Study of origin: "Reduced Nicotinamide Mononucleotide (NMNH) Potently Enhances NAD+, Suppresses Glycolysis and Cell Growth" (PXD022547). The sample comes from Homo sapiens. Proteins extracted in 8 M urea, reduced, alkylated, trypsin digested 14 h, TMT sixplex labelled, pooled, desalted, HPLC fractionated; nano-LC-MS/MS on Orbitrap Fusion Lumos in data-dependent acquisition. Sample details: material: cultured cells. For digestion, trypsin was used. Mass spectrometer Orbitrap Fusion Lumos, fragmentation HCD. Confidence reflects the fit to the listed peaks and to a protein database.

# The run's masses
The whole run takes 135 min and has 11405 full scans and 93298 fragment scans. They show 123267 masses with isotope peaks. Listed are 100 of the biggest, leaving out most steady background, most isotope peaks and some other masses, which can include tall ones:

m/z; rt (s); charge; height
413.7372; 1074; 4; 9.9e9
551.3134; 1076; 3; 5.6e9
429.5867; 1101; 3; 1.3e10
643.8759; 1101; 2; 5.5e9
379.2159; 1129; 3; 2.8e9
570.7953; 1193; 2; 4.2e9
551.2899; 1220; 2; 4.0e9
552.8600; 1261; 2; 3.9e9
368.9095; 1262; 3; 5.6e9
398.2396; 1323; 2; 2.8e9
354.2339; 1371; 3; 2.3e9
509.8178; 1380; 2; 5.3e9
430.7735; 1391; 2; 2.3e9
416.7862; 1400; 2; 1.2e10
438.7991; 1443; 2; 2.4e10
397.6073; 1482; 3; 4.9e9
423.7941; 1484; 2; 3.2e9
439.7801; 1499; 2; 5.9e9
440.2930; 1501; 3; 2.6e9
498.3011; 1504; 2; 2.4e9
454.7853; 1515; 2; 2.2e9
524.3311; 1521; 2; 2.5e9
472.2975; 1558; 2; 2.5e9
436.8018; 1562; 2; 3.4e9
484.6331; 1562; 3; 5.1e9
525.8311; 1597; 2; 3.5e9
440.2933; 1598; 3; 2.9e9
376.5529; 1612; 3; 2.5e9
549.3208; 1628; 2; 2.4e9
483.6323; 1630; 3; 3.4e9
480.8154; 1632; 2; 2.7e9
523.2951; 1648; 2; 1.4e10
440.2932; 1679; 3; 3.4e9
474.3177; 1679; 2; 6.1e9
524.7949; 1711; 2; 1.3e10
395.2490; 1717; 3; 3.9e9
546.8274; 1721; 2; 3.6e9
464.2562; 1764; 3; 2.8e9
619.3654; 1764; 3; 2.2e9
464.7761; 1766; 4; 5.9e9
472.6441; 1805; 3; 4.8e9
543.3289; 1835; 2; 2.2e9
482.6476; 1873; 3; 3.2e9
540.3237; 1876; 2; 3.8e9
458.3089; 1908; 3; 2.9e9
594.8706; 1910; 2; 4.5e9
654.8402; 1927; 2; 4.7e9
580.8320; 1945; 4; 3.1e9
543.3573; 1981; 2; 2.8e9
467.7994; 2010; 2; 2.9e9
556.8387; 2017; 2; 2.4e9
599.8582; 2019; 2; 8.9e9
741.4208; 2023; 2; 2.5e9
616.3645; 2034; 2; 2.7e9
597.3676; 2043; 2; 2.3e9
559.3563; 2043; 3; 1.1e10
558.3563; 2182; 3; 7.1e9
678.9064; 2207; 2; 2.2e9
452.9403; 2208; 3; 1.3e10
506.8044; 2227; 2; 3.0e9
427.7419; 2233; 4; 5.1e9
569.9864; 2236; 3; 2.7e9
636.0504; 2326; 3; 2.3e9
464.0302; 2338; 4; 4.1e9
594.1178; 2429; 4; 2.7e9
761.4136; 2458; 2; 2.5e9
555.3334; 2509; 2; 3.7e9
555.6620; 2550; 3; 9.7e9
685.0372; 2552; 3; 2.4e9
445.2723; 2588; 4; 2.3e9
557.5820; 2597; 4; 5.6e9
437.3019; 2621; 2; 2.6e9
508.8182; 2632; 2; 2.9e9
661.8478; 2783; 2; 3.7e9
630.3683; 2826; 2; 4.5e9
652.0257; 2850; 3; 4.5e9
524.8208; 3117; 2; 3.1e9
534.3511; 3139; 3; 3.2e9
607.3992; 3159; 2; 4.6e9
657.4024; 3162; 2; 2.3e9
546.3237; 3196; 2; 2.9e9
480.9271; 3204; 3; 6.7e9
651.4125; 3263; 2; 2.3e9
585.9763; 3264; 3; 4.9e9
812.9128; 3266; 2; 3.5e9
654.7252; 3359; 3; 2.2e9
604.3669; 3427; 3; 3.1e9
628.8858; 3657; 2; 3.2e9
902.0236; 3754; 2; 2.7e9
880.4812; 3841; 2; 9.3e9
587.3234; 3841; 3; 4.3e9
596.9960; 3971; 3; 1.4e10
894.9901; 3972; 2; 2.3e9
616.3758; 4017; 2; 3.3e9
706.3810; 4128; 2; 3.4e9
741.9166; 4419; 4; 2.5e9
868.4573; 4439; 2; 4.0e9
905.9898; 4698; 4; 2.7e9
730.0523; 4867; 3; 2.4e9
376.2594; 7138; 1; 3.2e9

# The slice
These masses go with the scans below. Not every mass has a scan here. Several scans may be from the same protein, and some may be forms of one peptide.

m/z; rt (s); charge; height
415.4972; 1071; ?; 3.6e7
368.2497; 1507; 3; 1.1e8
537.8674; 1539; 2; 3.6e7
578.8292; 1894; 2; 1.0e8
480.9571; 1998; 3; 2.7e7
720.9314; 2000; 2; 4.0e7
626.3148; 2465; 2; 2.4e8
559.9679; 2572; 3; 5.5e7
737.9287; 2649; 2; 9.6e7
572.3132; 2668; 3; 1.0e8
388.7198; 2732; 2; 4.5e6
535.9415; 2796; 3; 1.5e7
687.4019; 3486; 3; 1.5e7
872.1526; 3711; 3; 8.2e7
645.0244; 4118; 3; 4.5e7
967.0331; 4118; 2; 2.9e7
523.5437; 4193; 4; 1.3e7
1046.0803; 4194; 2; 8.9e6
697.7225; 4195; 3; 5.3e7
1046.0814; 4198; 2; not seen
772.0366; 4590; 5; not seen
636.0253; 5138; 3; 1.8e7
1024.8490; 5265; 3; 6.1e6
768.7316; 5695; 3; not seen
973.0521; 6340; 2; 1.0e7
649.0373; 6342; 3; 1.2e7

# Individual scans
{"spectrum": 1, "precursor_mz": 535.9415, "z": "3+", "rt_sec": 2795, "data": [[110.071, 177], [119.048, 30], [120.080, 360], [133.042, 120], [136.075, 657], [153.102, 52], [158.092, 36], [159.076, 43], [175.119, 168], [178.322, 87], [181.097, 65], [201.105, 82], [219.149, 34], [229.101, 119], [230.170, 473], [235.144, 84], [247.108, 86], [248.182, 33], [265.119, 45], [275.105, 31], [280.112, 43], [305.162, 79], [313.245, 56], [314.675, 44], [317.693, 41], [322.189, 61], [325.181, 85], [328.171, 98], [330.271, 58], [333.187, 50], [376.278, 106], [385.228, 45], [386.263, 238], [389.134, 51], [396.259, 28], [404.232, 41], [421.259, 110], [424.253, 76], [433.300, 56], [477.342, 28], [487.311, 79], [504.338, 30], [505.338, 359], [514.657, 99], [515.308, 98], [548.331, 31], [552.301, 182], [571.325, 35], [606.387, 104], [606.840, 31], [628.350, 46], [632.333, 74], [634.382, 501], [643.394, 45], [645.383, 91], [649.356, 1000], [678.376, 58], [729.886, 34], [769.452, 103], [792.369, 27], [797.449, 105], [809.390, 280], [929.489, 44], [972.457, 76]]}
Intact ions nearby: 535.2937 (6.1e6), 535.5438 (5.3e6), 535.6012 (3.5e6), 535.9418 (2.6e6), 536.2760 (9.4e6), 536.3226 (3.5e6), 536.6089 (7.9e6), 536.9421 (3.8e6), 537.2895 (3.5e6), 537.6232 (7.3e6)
Putative IDs:
1. FK[+229.1629]EYC[+57.0215]PMVFR (99%)
From: Phosphatidylinositol 5-phosphate 4-kinase type-2 alpha (PIP4K2A, P48426) (or a close relative)
Fragment ions:
y1 175.119
y2 322.189
y3 421.259
y4 552.301
y5 649.356
y5 2+ 325.181
y6 809.390
y7 972.457
y9 2+ 729.886
b2 505.338
b3 634.382
b3 2+ 317.693
b4 797.449
y1-NH3 158.092
y2-NH3 305.162
y3-NH3 404.232
y5-NH3 632.333
y6-NH3 792.369
a2 477.342
a3 606.387
a4 769.452
PM-CO internal 201.105
PM internal 229.101
PMV internal 328.171
C[+57.0215]PM internal 389.134
K[+229.1629]E internal 487.311
Imm-F 120.080
Imm-C(cam) 133.042
Imm-Y 136.075
tag ion 230.170

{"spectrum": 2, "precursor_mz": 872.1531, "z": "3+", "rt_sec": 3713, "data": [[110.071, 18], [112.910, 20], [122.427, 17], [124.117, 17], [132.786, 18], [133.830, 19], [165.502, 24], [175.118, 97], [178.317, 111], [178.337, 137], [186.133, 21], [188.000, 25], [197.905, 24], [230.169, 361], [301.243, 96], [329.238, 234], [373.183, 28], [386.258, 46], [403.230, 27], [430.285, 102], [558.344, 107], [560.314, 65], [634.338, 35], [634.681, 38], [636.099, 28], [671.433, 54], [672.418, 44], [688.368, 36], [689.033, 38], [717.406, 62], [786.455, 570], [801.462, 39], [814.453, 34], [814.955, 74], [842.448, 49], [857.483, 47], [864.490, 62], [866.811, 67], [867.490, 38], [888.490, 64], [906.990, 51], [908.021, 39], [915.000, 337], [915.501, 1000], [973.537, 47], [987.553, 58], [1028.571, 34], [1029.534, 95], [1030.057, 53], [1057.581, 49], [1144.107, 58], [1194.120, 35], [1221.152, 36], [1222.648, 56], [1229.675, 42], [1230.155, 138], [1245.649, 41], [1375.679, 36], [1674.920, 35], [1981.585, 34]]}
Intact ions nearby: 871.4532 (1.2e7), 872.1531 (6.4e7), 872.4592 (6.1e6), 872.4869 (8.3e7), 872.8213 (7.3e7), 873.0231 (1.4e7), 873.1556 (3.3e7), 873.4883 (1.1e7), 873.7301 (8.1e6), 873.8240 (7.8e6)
Putative IDs:
1. [+229.1629]-VTQLDPK[+229.1629]EEEVSLQGINTR (99%)
From: Actin-binding protein WASF2 (WASF2, Q9Y6W5)
Fragment ions:
y1 175.118
y5 560.314
y6 688.368
y7 801.462
y8 888.490
y9 987.553
y11 1245.649
y14 2+ 915.000
b1 329.238
b2 430.285
b3 558.344
b4 671.433
b5 786.455
b10 2+ 814.453
y3-NH3 373.183
a1 301.243
PK[+229.1629]EEE internal 842.448
tag ion 230.169

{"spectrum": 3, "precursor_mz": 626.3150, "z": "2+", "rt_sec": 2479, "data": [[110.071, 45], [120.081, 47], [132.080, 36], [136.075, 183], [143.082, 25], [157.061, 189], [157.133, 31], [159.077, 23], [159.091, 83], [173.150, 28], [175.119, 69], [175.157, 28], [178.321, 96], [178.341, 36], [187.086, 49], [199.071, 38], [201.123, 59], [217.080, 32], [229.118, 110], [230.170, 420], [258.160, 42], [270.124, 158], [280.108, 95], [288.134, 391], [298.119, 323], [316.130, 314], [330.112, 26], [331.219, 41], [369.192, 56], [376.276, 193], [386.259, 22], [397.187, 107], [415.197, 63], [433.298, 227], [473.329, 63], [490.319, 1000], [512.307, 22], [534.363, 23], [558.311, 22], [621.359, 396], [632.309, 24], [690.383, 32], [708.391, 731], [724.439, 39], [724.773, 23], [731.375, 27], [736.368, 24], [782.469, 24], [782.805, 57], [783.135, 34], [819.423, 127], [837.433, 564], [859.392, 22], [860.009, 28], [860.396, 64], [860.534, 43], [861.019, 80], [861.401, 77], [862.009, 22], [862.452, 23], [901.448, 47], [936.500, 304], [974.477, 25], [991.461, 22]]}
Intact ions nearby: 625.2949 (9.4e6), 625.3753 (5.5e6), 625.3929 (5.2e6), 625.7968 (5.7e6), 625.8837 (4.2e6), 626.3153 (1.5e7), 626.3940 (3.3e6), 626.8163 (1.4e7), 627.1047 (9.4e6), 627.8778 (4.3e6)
Putative IDs: not identified

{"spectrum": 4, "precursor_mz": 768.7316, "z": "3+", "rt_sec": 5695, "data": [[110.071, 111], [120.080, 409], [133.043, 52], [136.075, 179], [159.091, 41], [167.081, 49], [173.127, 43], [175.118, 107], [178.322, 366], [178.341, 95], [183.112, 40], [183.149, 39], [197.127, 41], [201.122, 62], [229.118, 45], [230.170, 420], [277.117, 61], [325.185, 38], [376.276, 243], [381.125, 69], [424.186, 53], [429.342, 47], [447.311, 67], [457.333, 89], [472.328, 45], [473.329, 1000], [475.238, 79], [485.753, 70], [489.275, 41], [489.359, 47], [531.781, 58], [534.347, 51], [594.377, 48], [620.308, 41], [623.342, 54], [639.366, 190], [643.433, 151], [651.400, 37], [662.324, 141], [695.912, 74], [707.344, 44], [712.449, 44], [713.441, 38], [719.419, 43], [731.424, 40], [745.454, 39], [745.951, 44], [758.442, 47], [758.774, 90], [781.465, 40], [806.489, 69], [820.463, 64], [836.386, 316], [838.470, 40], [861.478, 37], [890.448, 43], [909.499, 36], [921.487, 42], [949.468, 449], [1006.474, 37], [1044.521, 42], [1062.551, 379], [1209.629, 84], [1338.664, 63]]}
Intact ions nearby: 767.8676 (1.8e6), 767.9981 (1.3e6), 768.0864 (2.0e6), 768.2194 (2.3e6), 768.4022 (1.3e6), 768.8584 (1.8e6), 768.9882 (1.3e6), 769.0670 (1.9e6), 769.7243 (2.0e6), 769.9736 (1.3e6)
Putative IDs:
1. [+229.1629]-QMMSELLFEC[+57.0215]YGIPK[+229.1629] (99%)
From: Actin-related protein 5 (ACTR5, Q9H9F9)
Fragment ions:
y1 376.276
y2 473.329
y4 643.433
y5 806.489
b2 489.275
b3 620.308
b4 707.344
b5 836.386
b6 949.468
b7 1062.551
b8 1209.629
b9 1338.664
FE internal 277.117
C[+57.0215]YG internal 381.125
Imm-F 120.080
Imm-C(cam) 133.043
Imm-Y 136.075
tag ion 230.170

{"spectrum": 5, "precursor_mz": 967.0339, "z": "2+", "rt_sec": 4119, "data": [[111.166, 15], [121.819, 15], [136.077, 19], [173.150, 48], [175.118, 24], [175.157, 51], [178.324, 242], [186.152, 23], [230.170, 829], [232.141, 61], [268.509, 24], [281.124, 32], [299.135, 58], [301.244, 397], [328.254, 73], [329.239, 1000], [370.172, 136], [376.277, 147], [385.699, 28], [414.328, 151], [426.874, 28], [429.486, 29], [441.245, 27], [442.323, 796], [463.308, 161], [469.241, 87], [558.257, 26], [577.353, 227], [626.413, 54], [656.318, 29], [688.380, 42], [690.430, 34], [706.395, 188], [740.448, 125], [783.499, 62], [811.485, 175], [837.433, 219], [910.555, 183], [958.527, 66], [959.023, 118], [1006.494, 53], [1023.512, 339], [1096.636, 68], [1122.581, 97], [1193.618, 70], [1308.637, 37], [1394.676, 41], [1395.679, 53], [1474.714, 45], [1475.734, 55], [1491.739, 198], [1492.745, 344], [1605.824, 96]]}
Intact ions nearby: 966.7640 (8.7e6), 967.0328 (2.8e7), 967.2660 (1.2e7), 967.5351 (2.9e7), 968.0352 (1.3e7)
Putative IDs:
1. [+229.1629]-VLPSNAVWMENSK[+229.1629] (99%)
From: Acyl-coenzyme A thioesterase 9, mitochondrial (ACOT9, Q9Y305)
Fragment ions:
y1 376.277
y2 463.308
y3 577.353
y4 706.395
y5 837.433
y6 1023.512
y7 1122.581
y8 1193.618
y11 1491.739
b1 329.239
b2 442.323
b4 626.413
b5 740.448
b6 811.485
b7 910.555
b8 1096.636
y4-H2O 688.380
y6-NH3 1006.494
y11-NH3 1474.714
a1 301.244
a2 414.328
prec-NH3 2+ 958.527
PSN-H2O internal 281.124
PSN internal 299.135
PSNA internal 370.172
PSNAV internal 469.241
tag ion 230.170
prec-NH3 2+ iso1 959.023
y11 iso1 1492.745

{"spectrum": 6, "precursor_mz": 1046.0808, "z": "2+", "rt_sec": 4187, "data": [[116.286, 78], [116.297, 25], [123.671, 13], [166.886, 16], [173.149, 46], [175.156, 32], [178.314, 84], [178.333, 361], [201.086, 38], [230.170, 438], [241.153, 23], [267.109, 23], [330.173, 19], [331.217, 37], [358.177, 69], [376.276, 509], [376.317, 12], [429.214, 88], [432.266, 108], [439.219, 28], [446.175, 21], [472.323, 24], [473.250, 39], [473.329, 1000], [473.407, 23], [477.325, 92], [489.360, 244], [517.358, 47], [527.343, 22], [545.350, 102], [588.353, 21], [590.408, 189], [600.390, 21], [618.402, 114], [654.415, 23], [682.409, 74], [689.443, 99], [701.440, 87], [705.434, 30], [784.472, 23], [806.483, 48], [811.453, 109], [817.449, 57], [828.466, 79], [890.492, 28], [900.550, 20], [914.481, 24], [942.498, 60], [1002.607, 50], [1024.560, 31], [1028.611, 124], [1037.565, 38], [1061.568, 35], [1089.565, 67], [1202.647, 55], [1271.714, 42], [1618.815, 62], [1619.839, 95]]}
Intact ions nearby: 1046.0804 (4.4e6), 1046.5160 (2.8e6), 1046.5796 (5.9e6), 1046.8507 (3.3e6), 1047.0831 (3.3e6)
Putative IDs:
1. [+229.1629]-TTIHEMFLSTLDPK[+229.1629] (99%)
From: Acyl-coenzyme A thioesterase 9, mitochondrial (ACOT9, Q9Y305)
Fragment ions:
y1 376.276
y2 473.329
y3 588.353
y4 701.440
y7 1002.607
b1 331.217
b2 432.266
b3 545.350
b4 682.409
b5 811.453
b6 942.498
b7 1089.565
b8 1202.647
y5-H2O 784.472
b3-H2O 527.343
a3 517.358
a4 654.415
a7 1061.568
prec-NH3 2+ 1037.565
HE internal 267.109
tag ion 230.170

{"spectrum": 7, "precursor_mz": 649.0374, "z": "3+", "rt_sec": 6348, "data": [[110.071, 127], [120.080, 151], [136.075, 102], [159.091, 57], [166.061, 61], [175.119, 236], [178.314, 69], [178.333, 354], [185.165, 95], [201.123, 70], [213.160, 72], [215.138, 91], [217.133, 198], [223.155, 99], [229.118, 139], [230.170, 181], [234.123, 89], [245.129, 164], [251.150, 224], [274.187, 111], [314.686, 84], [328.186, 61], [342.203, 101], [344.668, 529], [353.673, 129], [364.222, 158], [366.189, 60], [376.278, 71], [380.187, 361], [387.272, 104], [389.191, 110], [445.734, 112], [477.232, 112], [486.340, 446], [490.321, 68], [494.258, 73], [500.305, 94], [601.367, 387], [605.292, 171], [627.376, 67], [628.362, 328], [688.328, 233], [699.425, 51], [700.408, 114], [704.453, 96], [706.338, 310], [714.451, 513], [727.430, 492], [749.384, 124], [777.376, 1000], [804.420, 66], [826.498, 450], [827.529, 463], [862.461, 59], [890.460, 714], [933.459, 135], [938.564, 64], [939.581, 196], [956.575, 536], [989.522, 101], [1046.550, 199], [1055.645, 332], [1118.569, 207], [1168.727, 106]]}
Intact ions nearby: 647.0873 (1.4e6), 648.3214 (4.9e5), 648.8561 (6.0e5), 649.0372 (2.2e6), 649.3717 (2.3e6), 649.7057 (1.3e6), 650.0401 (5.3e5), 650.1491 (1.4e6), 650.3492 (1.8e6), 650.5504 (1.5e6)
Putative IDs:
1. [+229.1629]-SC[+57.0215]QTALVEILDVIVR (99%)
From: Isoleucine--tRNA ligase, mitochondrial (IARS2, Q9NSE4)
Fragment ions:
y1 175.119
y2 274.187
y3 387.272
y4 486.340
y5 601.367
y6 714.451
y7 827.529
y8 956.575
y9 1055.645
y10 1168.727
b2 477.232
b3 605.292
b4 706.338
b5 777.376
b6 890.460
b7 989.522
b8 1118.569
y8-H2O 938.564
b4-H2O 688.328
a5 749.384
a6 862.461
LV-CO internal 185.165
VE-CO internal 201.123
LV internal 213.160
VE internal 229.118
LDV internal 328.186
LVE internal 342.203
tag ion 230.170

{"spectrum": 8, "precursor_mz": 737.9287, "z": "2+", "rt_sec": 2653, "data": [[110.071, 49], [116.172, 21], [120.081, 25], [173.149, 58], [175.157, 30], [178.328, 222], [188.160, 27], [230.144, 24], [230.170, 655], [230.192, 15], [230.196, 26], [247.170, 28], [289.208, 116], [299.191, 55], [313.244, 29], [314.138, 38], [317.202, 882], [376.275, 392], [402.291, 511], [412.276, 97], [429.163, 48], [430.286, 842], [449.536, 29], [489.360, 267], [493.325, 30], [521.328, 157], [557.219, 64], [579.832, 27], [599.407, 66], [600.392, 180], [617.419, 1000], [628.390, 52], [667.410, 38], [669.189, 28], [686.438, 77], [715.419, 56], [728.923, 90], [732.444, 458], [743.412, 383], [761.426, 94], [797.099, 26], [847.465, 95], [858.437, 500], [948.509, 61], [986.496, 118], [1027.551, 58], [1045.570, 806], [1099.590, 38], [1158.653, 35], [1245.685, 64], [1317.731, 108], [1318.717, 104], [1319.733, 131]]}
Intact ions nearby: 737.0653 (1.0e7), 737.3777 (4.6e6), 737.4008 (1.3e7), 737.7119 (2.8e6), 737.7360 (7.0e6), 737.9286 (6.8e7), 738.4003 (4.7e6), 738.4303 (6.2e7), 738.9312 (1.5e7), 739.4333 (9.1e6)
Putative IDs:
1. [+229.1629]-SLSPEDQIK[+229.1629] (75%)
Fragment ions:
y1 376.275
y2 489.360
y3 617.419
y4 732.444
y7 1045.570
y8 1158.653
y8 2+ 579.832
b1 317.202
b2 430.286
b5 743.412
b6 858.437
b7 986.496
b8 1099.590
y3-H2O 599.407
y3-NH3 600.392
y4-NH3 715.419
b2-H2O 412.276
a1 289.208
a2 402.291
prec-H2O 2+ 728.923
SPED internal 429.163
tag ion 230.170

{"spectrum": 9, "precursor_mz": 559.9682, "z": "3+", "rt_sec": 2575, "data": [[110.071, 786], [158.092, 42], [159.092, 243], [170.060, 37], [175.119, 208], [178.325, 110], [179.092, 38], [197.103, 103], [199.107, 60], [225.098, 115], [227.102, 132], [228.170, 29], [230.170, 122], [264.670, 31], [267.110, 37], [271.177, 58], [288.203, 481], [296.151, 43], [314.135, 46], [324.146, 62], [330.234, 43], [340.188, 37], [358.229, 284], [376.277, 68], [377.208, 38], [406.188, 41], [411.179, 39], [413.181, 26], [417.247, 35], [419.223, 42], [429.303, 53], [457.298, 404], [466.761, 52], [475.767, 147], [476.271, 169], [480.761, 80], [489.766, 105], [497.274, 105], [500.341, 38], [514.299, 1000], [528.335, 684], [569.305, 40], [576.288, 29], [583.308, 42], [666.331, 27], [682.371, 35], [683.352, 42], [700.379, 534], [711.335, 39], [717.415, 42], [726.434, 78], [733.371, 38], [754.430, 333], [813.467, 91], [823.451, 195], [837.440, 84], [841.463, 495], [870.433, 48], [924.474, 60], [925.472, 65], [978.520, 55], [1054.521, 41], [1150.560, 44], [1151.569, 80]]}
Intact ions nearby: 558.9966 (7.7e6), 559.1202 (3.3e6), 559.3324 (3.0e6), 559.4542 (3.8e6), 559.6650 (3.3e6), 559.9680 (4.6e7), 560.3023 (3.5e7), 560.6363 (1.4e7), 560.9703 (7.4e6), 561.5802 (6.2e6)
Putative IDs:
1. [+229.1629]-QVAPESHWPELR (99%)
From: Diphosphomevalonate decarboxylase (MVD, P53602)
Fragment ions:
y1 175.119
y2 288.203
y3 417.247
y4 514.299
y5 700.379
y6 837.440
y6 2+ 419.223
y7 924.474
y9 1150.560
b1 358.229
b2 457.298
b3 528.335
b5 754.430
b6 841.463
b7 978.520
b7 2+ 489.766
y1-NH3 158.092
y2-NH3 271.177
y4-NH3 497.274
y5-H2O 682.371
y5-NH3 683.352
b6-H2O 823.451
b7-H2O 2+ 480.761
a1 330.234
a2 429.303
a3 500.341
a5 726.434
a6 813.467
SH-CO internal 197.103
PE-CO internal 199.107
SH internal 225.098
PE internal 227.102
HW-CO internal 296.151
PES internal 314.135
HW internal 324.146
PEL internal 340.188
SHW internal 411.179
WPE internal 413.181
Imm-H 110.071
Imm-W 159.092
tag ion 230.170
y7 iso1 925.472

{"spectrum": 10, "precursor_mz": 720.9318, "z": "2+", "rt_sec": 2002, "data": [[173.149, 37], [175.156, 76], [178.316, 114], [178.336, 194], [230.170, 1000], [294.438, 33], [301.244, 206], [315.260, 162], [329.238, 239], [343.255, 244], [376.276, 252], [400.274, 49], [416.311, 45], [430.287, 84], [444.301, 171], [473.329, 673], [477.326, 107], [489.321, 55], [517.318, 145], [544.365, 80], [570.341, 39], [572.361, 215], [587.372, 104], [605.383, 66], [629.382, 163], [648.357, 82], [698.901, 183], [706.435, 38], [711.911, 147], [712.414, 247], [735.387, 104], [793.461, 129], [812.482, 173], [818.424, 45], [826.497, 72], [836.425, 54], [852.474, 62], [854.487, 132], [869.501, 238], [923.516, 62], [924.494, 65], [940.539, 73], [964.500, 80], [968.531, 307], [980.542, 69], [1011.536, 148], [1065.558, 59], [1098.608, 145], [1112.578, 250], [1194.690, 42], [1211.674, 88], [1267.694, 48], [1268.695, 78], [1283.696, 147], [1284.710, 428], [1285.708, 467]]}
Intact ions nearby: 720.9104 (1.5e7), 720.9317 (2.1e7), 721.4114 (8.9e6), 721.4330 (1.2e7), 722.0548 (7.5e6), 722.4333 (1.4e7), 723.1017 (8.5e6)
Putative IDs:
1. [+229.1629]-LTQGPQNPK[+229.1629] (99%)
From: Acyl-coenzyme A thioesterase 9, mitochondrial (ACOT9, Q9Y305)
Fragment ions:
y1 376.276
y2 473.329
y3 587.372
y5 812.482
y6 869.501
y8 1098.608
b1 343.255
b2 444.301
b3 572.361
b4 629.382
b6 854.487
b7 968.531
y3-NH3 570.341
y6-NH3 852.474
y7-NH3 980.542
a1 315.260
a2 416.311
a3 544.365
a6 826.497
a7 940.539
prec-NH3 2+ 712.414
tag ion 230.170

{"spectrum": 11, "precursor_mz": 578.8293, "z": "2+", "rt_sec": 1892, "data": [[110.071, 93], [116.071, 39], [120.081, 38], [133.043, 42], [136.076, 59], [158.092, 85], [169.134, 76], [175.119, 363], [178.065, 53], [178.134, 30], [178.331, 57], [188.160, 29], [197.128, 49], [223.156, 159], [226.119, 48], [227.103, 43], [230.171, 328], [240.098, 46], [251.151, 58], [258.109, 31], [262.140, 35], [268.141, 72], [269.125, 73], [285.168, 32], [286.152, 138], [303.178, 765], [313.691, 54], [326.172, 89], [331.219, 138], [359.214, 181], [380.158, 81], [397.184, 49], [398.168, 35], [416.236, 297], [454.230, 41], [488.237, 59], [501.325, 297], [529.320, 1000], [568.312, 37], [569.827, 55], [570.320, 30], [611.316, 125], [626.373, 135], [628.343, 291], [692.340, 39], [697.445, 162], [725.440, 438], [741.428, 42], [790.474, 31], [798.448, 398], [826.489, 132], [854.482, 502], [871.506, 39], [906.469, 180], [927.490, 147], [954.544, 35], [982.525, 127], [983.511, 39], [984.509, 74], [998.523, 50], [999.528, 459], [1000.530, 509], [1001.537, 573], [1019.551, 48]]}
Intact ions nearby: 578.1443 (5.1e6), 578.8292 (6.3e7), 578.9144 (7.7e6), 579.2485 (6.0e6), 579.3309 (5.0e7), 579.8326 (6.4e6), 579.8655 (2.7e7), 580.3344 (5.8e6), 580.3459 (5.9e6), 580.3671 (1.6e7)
Putative IDs:
1. [+229.1629]-EGLPVEQR (99%)
From: Alpha-ketoglutarate-dependent dioxygenase FTO (FTO, Q9C0B1)
Fragment ions:
y1 175.119
y2 303.178
y5 628.343
y6 741.428
y7 798.448
b1 359.214
b2 416.236
b3 529.320
b4 626.373
b5 725.440
b6 854.482
y1-NH3 158.092
y2-H2O 285.168
y2-NH3 286.152
y5-NH3 611.316
a1 331.219
a3 501.325
a5 697.445
a6 826.489
prec-H2O 2+ 569.827
prec-NH3 2+ 570.320
PV-CO internal 169.134
PV internal 197.128
EQ-H2O internal 240.098
EQ internal 258.109
PVE internal 326.172
PVEQ internal 454.230
tag ion 230.171

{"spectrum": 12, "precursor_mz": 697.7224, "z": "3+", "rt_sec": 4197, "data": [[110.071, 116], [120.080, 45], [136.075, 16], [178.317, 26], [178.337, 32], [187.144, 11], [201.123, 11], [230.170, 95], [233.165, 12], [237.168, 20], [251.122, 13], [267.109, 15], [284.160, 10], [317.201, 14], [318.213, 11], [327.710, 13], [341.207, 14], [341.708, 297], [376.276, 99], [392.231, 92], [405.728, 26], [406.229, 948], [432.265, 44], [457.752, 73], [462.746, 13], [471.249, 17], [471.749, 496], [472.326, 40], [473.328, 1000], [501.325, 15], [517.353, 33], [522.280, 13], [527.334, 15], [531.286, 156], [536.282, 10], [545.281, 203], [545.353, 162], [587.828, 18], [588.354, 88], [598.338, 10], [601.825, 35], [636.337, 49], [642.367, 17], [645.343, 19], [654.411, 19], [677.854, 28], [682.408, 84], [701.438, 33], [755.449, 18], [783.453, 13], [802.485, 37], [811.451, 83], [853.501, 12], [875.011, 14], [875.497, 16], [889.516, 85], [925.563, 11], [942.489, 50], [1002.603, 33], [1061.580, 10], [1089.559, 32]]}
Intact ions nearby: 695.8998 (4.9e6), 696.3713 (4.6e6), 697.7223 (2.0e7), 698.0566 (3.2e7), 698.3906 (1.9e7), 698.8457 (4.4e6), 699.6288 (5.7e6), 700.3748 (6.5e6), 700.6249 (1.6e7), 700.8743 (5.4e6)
The same neutral mass as scan 6, in a different charge state and at about the same time. Shared peaks include scan 6's b5, b6, b7, y1, y2, y3, y4 and y7.
Putative IDs:
1. [+229.1629]-TTIHEMFLSTLDPK[+229.1629] (99%)
From: Acyl-coenzyme A thioesterase 9, mitochondrial (ACOT9, Q9Y305)
Fragment ions:
y1 376.276
y2 473.328
y2 2+ 237.168
y3 588.354
y4 701.438
y5 802.485
y6 889.516
y7 1002.603
b2 432.265
b3 545.353
b4 682.408
b4 2+ 341.708
b5 811.451
b5 2+ 406.229
b6 942.489
b6 2+ 471.749
b7 1089.559
b7 2+ 545.281
b8 2+ 601.825
b9 2+ 645.343
b3-H2O 527.334
b6-H2O 2+ 462.746
b7-H2O 2+ 536.282
b9-H2O 2+ 636.337
a3 517.353
a4 654.411
a5 783.453
LS internal 201.123
HE internal 267.109
Imm-H 110.071
Imm-F 120.080
tag ion 230.170

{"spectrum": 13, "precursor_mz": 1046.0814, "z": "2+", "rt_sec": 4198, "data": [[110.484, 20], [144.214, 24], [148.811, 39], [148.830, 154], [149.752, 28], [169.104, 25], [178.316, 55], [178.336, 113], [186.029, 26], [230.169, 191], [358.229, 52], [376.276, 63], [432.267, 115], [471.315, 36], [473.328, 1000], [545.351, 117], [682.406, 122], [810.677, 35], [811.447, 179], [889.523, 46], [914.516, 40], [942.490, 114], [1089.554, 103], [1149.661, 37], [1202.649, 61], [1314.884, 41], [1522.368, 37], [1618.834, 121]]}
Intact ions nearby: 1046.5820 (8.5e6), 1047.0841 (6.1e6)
Same precursor as scan 6 and at about the same time. The peaks in common include scan 6's b3, b4, b5, b6, b7, b8, y1 and y2.
Putative IDs:
1. [+229.1629]-TTIHEMFLSTLDPK[+229.1629] (99%)
From: Acyl-coenzyme A thioesterase 9, mitochondrial (ACOT9, Q9Y305)
Fragment ions:
y1 376.276
y2 473.328
y6 889.523
y8 1149.661
b2 432.267
b3 545.351
b4 682.406
b5 811.447
b6 942.490
b7 1089.554
b8 1202.649
b12 1618.834
tag ion 230.169

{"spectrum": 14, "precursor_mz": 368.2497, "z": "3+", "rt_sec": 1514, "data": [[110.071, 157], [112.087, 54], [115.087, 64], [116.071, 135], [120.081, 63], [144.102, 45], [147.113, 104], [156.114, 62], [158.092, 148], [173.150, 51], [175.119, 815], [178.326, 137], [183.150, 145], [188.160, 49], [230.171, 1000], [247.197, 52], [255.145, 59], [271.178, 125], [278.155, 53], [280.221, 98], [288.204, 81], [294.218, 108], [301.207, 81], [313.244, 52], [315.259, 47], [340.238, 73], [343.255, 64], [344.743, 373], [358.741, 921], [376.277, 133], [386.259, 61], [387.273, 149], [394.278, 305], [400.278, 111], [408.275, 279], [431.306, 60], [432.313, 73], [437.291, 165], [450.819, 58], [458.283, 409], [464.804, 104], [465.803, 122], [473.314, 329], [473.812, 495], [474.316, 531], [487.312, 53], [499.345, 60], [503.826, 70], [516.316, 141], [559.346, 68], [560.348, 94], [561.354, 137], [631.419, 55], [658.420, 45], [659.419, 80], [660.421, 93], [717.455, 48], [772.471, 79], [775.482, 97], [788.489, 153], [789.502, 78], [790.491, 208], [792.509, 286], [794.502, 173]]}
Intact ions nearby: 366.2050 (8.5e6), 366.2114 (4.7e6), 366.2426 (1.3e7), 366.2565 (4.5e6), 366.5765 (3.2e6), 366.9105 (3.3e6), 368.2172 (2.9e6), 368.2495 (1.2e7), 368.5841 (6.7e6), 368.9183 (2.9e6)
Putative IDs: no peptide assigned

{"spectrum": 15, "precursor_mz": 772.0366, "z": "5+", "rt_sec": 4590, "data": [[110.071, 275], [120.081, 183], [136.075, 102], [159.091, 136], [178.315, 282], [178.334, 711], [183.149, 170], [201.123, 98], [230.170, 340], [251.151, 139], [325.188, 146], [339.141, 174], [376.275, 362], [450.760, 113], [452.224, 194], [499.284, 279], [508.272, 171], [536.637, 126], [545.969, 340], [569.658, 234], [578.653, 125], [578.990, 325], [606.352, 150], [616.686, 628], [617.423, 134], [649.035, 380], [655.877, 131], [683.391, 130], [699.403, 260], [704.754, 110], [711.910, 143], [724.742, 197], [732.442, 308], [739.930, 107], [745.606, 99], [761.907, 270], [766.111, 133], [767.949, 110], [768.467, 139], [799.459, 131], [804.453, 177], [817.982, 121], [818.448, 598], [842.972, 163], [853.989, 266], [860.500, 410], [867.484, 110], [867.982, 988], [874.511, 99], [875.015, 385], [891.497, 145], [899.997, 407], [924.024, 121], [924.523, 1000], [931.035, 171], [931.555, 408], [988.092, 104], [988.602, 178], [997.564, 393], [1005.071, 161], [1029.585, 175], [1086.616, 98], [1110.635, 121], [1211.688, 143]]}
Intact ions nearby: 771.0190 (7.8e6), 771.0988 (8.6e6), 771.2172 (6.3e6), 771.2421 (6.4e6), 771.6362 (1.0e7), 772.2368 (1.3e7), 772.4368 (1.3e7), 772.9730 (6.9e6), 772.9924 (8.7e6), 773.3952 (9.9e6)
Putative IDs:
1. [+229.1629]-YWGK[+229.1629]RDEELVLPINSSLSVTLHQDQLK[+229.1629] (99%)
From: Diphosphomevalonate decarboxylase (MVD, P53602)
Fragment ions:
y1 376.275
y3 617.423
y4 732.442
y5 860.500
y6 997.564
y6 2+ 499.284
y7 1110.635
y8 1211.688
y8 2+ 606.352
y9 2+ 655.877
y10 2+ 699.403
y12 2+ 799.459
y13 2+ 842.972
y14 2+ 899.997
y16 2+ 1005.071
b8 2+ 761.907
b8 3+ 508.272
b9 2+ 818.448
b9 3+ 545.969
b10 2+ 867.982
b10 3+ 578.990
b11 2+ 924.523
b11 3+ 616.686
b12 3+ 649.035
b13 2+ 1029.585
b14 2+ 1086.616
b14 3+ 724.742
y14-NH3 2+ 891.497
SL internal 201.123
LH internal 251.151
PIN internal 325.188
Imm-H 110.071
Imm-Y 136.075
Imm-W 159.091
tag ion 230.170

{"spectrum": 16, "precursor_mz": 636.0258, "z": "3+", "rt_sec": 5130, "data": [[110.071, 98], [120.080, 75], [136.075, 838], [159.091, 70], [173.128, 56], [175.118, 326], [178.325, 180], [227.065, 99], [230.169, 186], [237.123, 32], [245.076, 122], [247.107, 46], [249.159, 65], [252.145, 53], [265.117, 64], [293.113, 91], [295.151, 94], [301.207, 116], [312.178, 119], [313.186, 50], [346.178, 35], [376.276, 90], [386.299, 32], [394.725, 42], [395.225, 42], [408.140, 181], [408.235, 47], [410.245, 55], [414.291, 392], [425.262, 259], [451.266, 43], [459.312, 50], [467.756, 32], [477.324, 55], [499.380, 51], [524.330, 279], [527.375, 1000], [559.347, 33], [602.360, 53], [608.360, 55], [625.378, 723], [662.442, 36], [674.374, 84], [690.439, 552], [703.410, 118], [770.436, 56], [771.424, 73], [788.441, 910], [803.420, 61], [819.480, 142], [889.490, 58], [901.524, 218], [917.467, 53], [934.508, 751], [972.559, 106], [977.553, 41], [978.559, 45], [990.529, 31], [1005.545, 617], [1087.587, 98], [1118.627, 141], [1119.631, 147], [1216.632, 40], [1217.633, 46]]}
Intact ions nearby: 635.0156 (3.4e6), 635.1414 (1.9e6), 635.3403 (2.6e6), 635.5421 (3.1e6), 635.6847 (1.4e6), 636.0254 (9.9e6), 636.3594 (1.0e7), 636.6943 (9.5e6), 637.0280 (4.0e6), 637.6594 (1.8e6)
Putative IDs:
1. [+229.1629]-ALLYEDALYTVLHR (99%)
From: Protein unc-13 homolog D (UNC13D, Q70J99)
Fragment ions:
y1 175.118
y2 312.178
y3 425.262
y4 524.330
y5 625.378
y6 788.441
y6 2+ 394.725
y7 901.524
y7 2+ 451.266
y8 972.559
y9 1087.587
y10 1216.632
b1 301.207
b2 414.291
b3 527.375
b4 690.439
b5 819.480
b6 934.508
b7 1005.545
b8 1118.627
y2-NH3 295.151
y3-NH3 408.235
y6-H2O 770.436
a2 386.299
a3 499.380
a4 662.442
a7 977.553
ED-H2O internal 227.065
YT-CO internal 237.123
ED internal 245.076
YT-H2O internal 247.107
YT internal 265.117
YE internal 293.113
YED internal 408.140
Imm-H 110.071
Imm-Y 136.075
tag ion 230.169
y6 2+ iso1 395.225
a7 iso1 978.559
b8 iso1 1119.631
y10 iso1 1217.633

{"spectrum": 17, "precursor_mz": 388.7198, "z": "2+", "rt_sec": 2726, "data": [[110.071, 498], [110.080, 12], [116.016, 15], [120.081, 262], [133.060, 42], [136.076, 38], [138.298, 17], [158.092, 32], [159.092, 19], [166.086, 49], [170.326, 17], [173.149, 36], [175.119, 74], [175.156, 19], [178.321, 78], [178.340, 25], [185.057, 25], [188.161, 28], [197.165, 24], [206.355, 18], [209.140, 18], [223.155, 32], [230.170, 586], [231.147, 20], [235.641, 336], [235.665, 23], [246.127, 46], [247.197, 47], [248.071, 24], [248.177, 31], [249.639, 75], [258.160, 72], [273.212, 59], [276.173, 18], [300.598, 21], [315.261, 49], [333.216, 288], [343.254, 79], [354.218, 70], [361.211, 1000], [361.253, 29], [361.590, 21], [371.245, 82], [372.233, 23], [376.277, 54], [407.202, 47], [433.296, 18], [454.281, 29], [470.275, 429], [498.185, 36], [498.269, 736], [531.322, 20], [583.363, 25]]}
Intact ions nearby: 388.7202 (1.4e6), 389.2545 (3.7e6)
Putative IDs: unknown

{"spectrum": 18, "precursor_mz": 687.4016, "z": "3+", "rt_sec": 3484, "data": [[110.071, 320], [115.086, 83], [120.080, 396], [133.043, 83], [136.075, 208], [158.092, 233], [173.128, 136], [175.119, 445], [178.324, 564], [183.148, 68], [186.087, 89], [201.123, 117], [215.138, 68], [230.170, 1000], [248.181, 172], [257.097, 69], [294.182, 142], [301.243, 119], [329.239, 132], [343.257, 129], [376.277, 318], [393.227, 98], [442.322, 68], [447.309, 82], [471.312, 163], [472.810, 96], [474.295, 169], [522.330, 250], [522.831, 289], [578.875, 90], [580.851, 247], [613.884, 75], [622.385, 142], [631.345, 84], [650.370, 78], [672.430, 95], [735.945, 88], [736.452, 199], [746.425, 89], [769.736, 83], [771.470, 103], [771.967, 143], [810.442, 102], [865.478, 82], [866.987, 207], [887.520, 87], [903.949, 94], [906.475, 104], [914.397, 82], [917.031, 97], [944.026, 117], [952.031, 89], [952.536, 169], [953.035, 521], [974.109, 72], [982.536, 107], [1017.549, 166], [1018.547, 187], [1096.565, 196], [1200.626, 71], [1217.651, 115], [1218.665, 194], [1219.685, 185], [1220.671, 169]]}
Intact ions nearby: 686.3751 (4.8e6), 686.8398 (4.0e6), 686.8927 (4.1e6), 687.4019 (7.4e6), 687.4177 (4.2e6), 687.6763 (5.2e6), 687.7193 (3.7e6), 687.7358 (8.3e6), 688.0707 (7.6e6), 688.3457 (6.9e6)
Putative IDs:
1. [+229.1629]-VIEK[+229.1629]DISVQAIAC[+57.0215]R (99%)
From: C2 domain-containing protein 2 (C2CD2, Q9Y426)
Fragment ions:
y1 175.119
y9 1017.549
b1 329.239
b2 442.322
b5 2+ 522.330
b6 2+ 578.875
b7 2+ 622.385
b9 2+ 735.945
b10 2+ 771.470
y1-NH3 158.092
a1 301.243
Imm-C(cam) 133.043
tag ion 230.170
b5 2+ iso1 522.831
b10 2+ iso1 771.967
y9 iso1 1018.547

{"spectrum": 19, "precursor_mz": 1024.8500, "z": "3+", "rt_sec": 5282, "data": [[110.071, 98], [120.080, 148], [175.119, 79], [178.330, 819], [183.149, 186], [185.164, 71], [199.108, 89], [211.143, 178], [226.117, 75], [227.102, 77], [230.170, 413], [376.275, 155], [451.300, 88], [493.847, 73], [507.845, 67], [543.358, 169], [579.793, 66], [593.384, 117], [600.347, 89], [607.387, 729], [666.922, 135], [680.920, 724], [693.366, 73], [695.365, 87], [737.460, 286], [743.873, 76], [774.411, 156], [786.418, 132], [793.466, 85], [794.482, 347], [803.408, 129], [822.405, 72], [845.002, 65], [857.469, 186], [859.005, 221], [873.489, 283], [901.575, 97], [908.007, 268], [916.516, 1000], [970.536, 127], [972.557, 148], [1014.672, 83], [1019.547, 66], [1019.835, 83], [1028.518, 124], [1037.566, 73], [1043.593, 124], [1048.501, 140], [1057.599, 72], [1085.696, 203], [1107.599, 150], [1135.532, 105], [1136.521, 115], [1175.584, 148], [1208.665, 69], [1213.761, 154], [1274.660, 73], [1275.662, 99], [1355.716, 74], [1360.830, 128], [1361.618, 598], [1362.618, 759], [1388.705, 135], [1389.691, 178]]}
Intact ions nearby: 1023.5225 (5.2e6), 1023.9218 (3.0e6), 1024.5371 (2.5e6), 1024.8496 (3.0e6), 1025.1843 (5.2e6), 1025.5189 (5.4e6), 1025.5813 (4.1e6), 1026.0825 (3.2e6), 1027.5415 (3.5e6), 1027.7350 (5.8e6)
Putative IDs:
1. DSENK[+229.1629]GPAFVNPLIPESPEEEELFR (90%)
From: Acyl-coenzyme A thioesterase 9, mitochondrial (ACOT9, Q9Y305)
Fragment ions:
y1 175.119
y5 693.366
y6 822.405
y8 1048.501
y9 1135.532
y11 1361.618
b5 803.408
b8 1028.518
b9 1175.584
b10 1274.660
b11 1388.705
b9-NH3 2+ 579.793
Imm-F 120.080
tag ion 230.170
b10 iso1 1275.662
y11 iso1 1362.618

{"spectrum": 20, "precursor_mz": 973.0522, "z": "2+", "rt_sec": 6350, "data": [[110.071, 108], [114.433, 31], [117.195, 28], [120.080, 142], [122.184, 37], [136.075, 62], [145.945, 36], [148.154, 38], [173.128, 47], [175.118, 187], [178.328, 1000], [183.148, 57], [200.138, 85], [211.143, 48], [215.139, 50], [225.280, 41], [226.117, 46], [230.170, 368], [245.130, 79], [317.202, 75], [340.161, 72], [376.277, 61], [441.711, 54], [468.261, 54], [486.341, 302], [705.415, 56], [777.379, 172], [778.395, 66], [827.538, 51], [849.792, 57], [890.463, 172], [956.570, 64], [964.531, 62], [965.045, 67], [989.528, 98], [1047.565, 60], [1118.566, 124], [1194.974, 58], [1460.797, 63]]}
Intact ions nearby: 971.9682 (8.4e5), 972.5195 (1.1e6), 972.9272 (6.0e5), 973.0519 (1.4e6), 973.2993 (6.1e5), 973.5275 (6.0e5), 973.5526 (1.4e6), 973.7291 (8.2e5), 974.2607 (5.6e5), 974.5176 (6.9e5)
Same neutral mass as scan 7, at another charge and at about the same time. Shared peaks include scan 7's b5, b6, b7, b8, y1, y4, y7 and y8.
Putative IDs:
1. [+229.1629]-SC[+57.0215]QTALVEILDVIVR (99%)
From: Isoleucine--tRNA ligase, mitochondrial (IARS2, Q9NSE4)
Fragment ions:
y1 175.118
y4 486.341
y7 827.538
y8 956.570
b1 317.202
b5 777.379
b6 890.463
b7 989.528
b8 1118.566
prec-NH3 2+ 964.531
tag ion 230.170

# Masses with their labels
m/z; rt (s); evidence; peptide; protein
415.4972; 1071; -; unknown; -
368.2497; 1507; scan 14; unknown; -
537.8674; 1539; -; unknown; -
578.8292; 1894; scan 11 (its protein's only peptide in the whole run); [+229.1629]-EGLPVEQR; FTO (rests on one peptide)
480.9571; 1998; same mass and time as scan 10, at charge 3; [+229.1629]-LTQGPQNPK[+229.1629]; ACOT9
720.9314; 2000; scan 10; [+229.1629]-LTQGPQNPK[+229.1629]; ACOT9
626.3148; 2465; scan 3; unknown; -
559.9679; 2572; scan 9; [+229.1629]-QVAPESHWPELR; MVD
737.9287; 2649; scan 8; [+229.1629]-SLSPEDQIK[+229.1629] (uncertain); -
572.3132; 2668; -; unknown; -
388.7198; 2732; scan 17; unknown; -
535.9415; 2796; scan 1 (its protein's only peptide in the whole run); FK[+229.1629]EYC[+57.0215]PMVFR; PIP4K2A (or a close relative) (rests on one peptide)
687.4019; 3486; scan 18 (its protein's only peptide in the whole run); [+229.1629]-VIEK[+229.1629]DISVQAIAC[+57.0215]R; C2CD2 (rests on one peptide)
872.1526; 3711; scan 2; [+229.1629]-VTQLDPK[+229.1629]EEEVSLQGINTR; WASF2
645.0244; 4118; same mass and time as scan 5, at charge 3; [+229.1629]-VLPSNAVWMENSK[+229.1629]; ACOT9
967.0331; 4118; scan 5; [+229.1629]-VLPSNAVWMENSK[+229.1629]; ACOT9
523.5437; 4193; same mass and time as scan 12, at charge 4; [+229.1629]-TTIHEMFLSTLDPK[+229.1629]; ACOT9
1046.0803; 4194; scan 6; [+229.1629]-TTIHEMFLSTLDPK[+229.1629]; ACOT9
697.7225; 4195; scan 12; [+229.1629]-TTIHEMFLSTLDPK[+229.1629]; ACOT9
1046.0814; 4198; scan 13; [+229.1629]-TTIHEMFLSTLDPK[+229.1629]; ACOT9
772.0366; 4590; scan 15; [+229.1629]-YWGK[+229.1629]RDEELVLPINSSLSVTLHQDQLK[+229.1629]; MVD
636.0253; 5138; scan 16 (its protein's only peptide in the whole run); [+229.1629]-ALLYEDALYTVLHR; UNC13D (rests on one peptide)
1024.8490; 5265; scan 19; DSENK[+229.1629]GPAFVNPLIPESPEEEELFR; ACOT9
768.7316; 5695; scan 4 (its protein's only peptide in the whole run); [+229.1629]-QMMSELLFEC[+57.0215]YGIPK[+229.1629]; ACTR5 (rests on one peptide)
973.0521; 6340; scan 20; [+229.1629]-SC[+57.0215]QTALVEILDVIVR; IARS2
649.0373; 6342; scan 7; [+229.1629]-SC[+57.0215]QTALVEILDVIVR; IARS2

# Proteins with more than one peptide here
- Scans 5, 6, 10, 12, 13 and 19: 4 peptides of Acyl-coenzyme A thioesterase 9, mitochondrial (ACOT9, Q9Y305). These scans cover residues 22-30, 207-231, 259-272 and 280-292 of its 439 residues.
- Scans 9 and 15: 2 peptides of Diphosphomevalonate decarboxylase (MVD, P53602). These scans cover residues 23-49 and 185-196 of its 400 residues.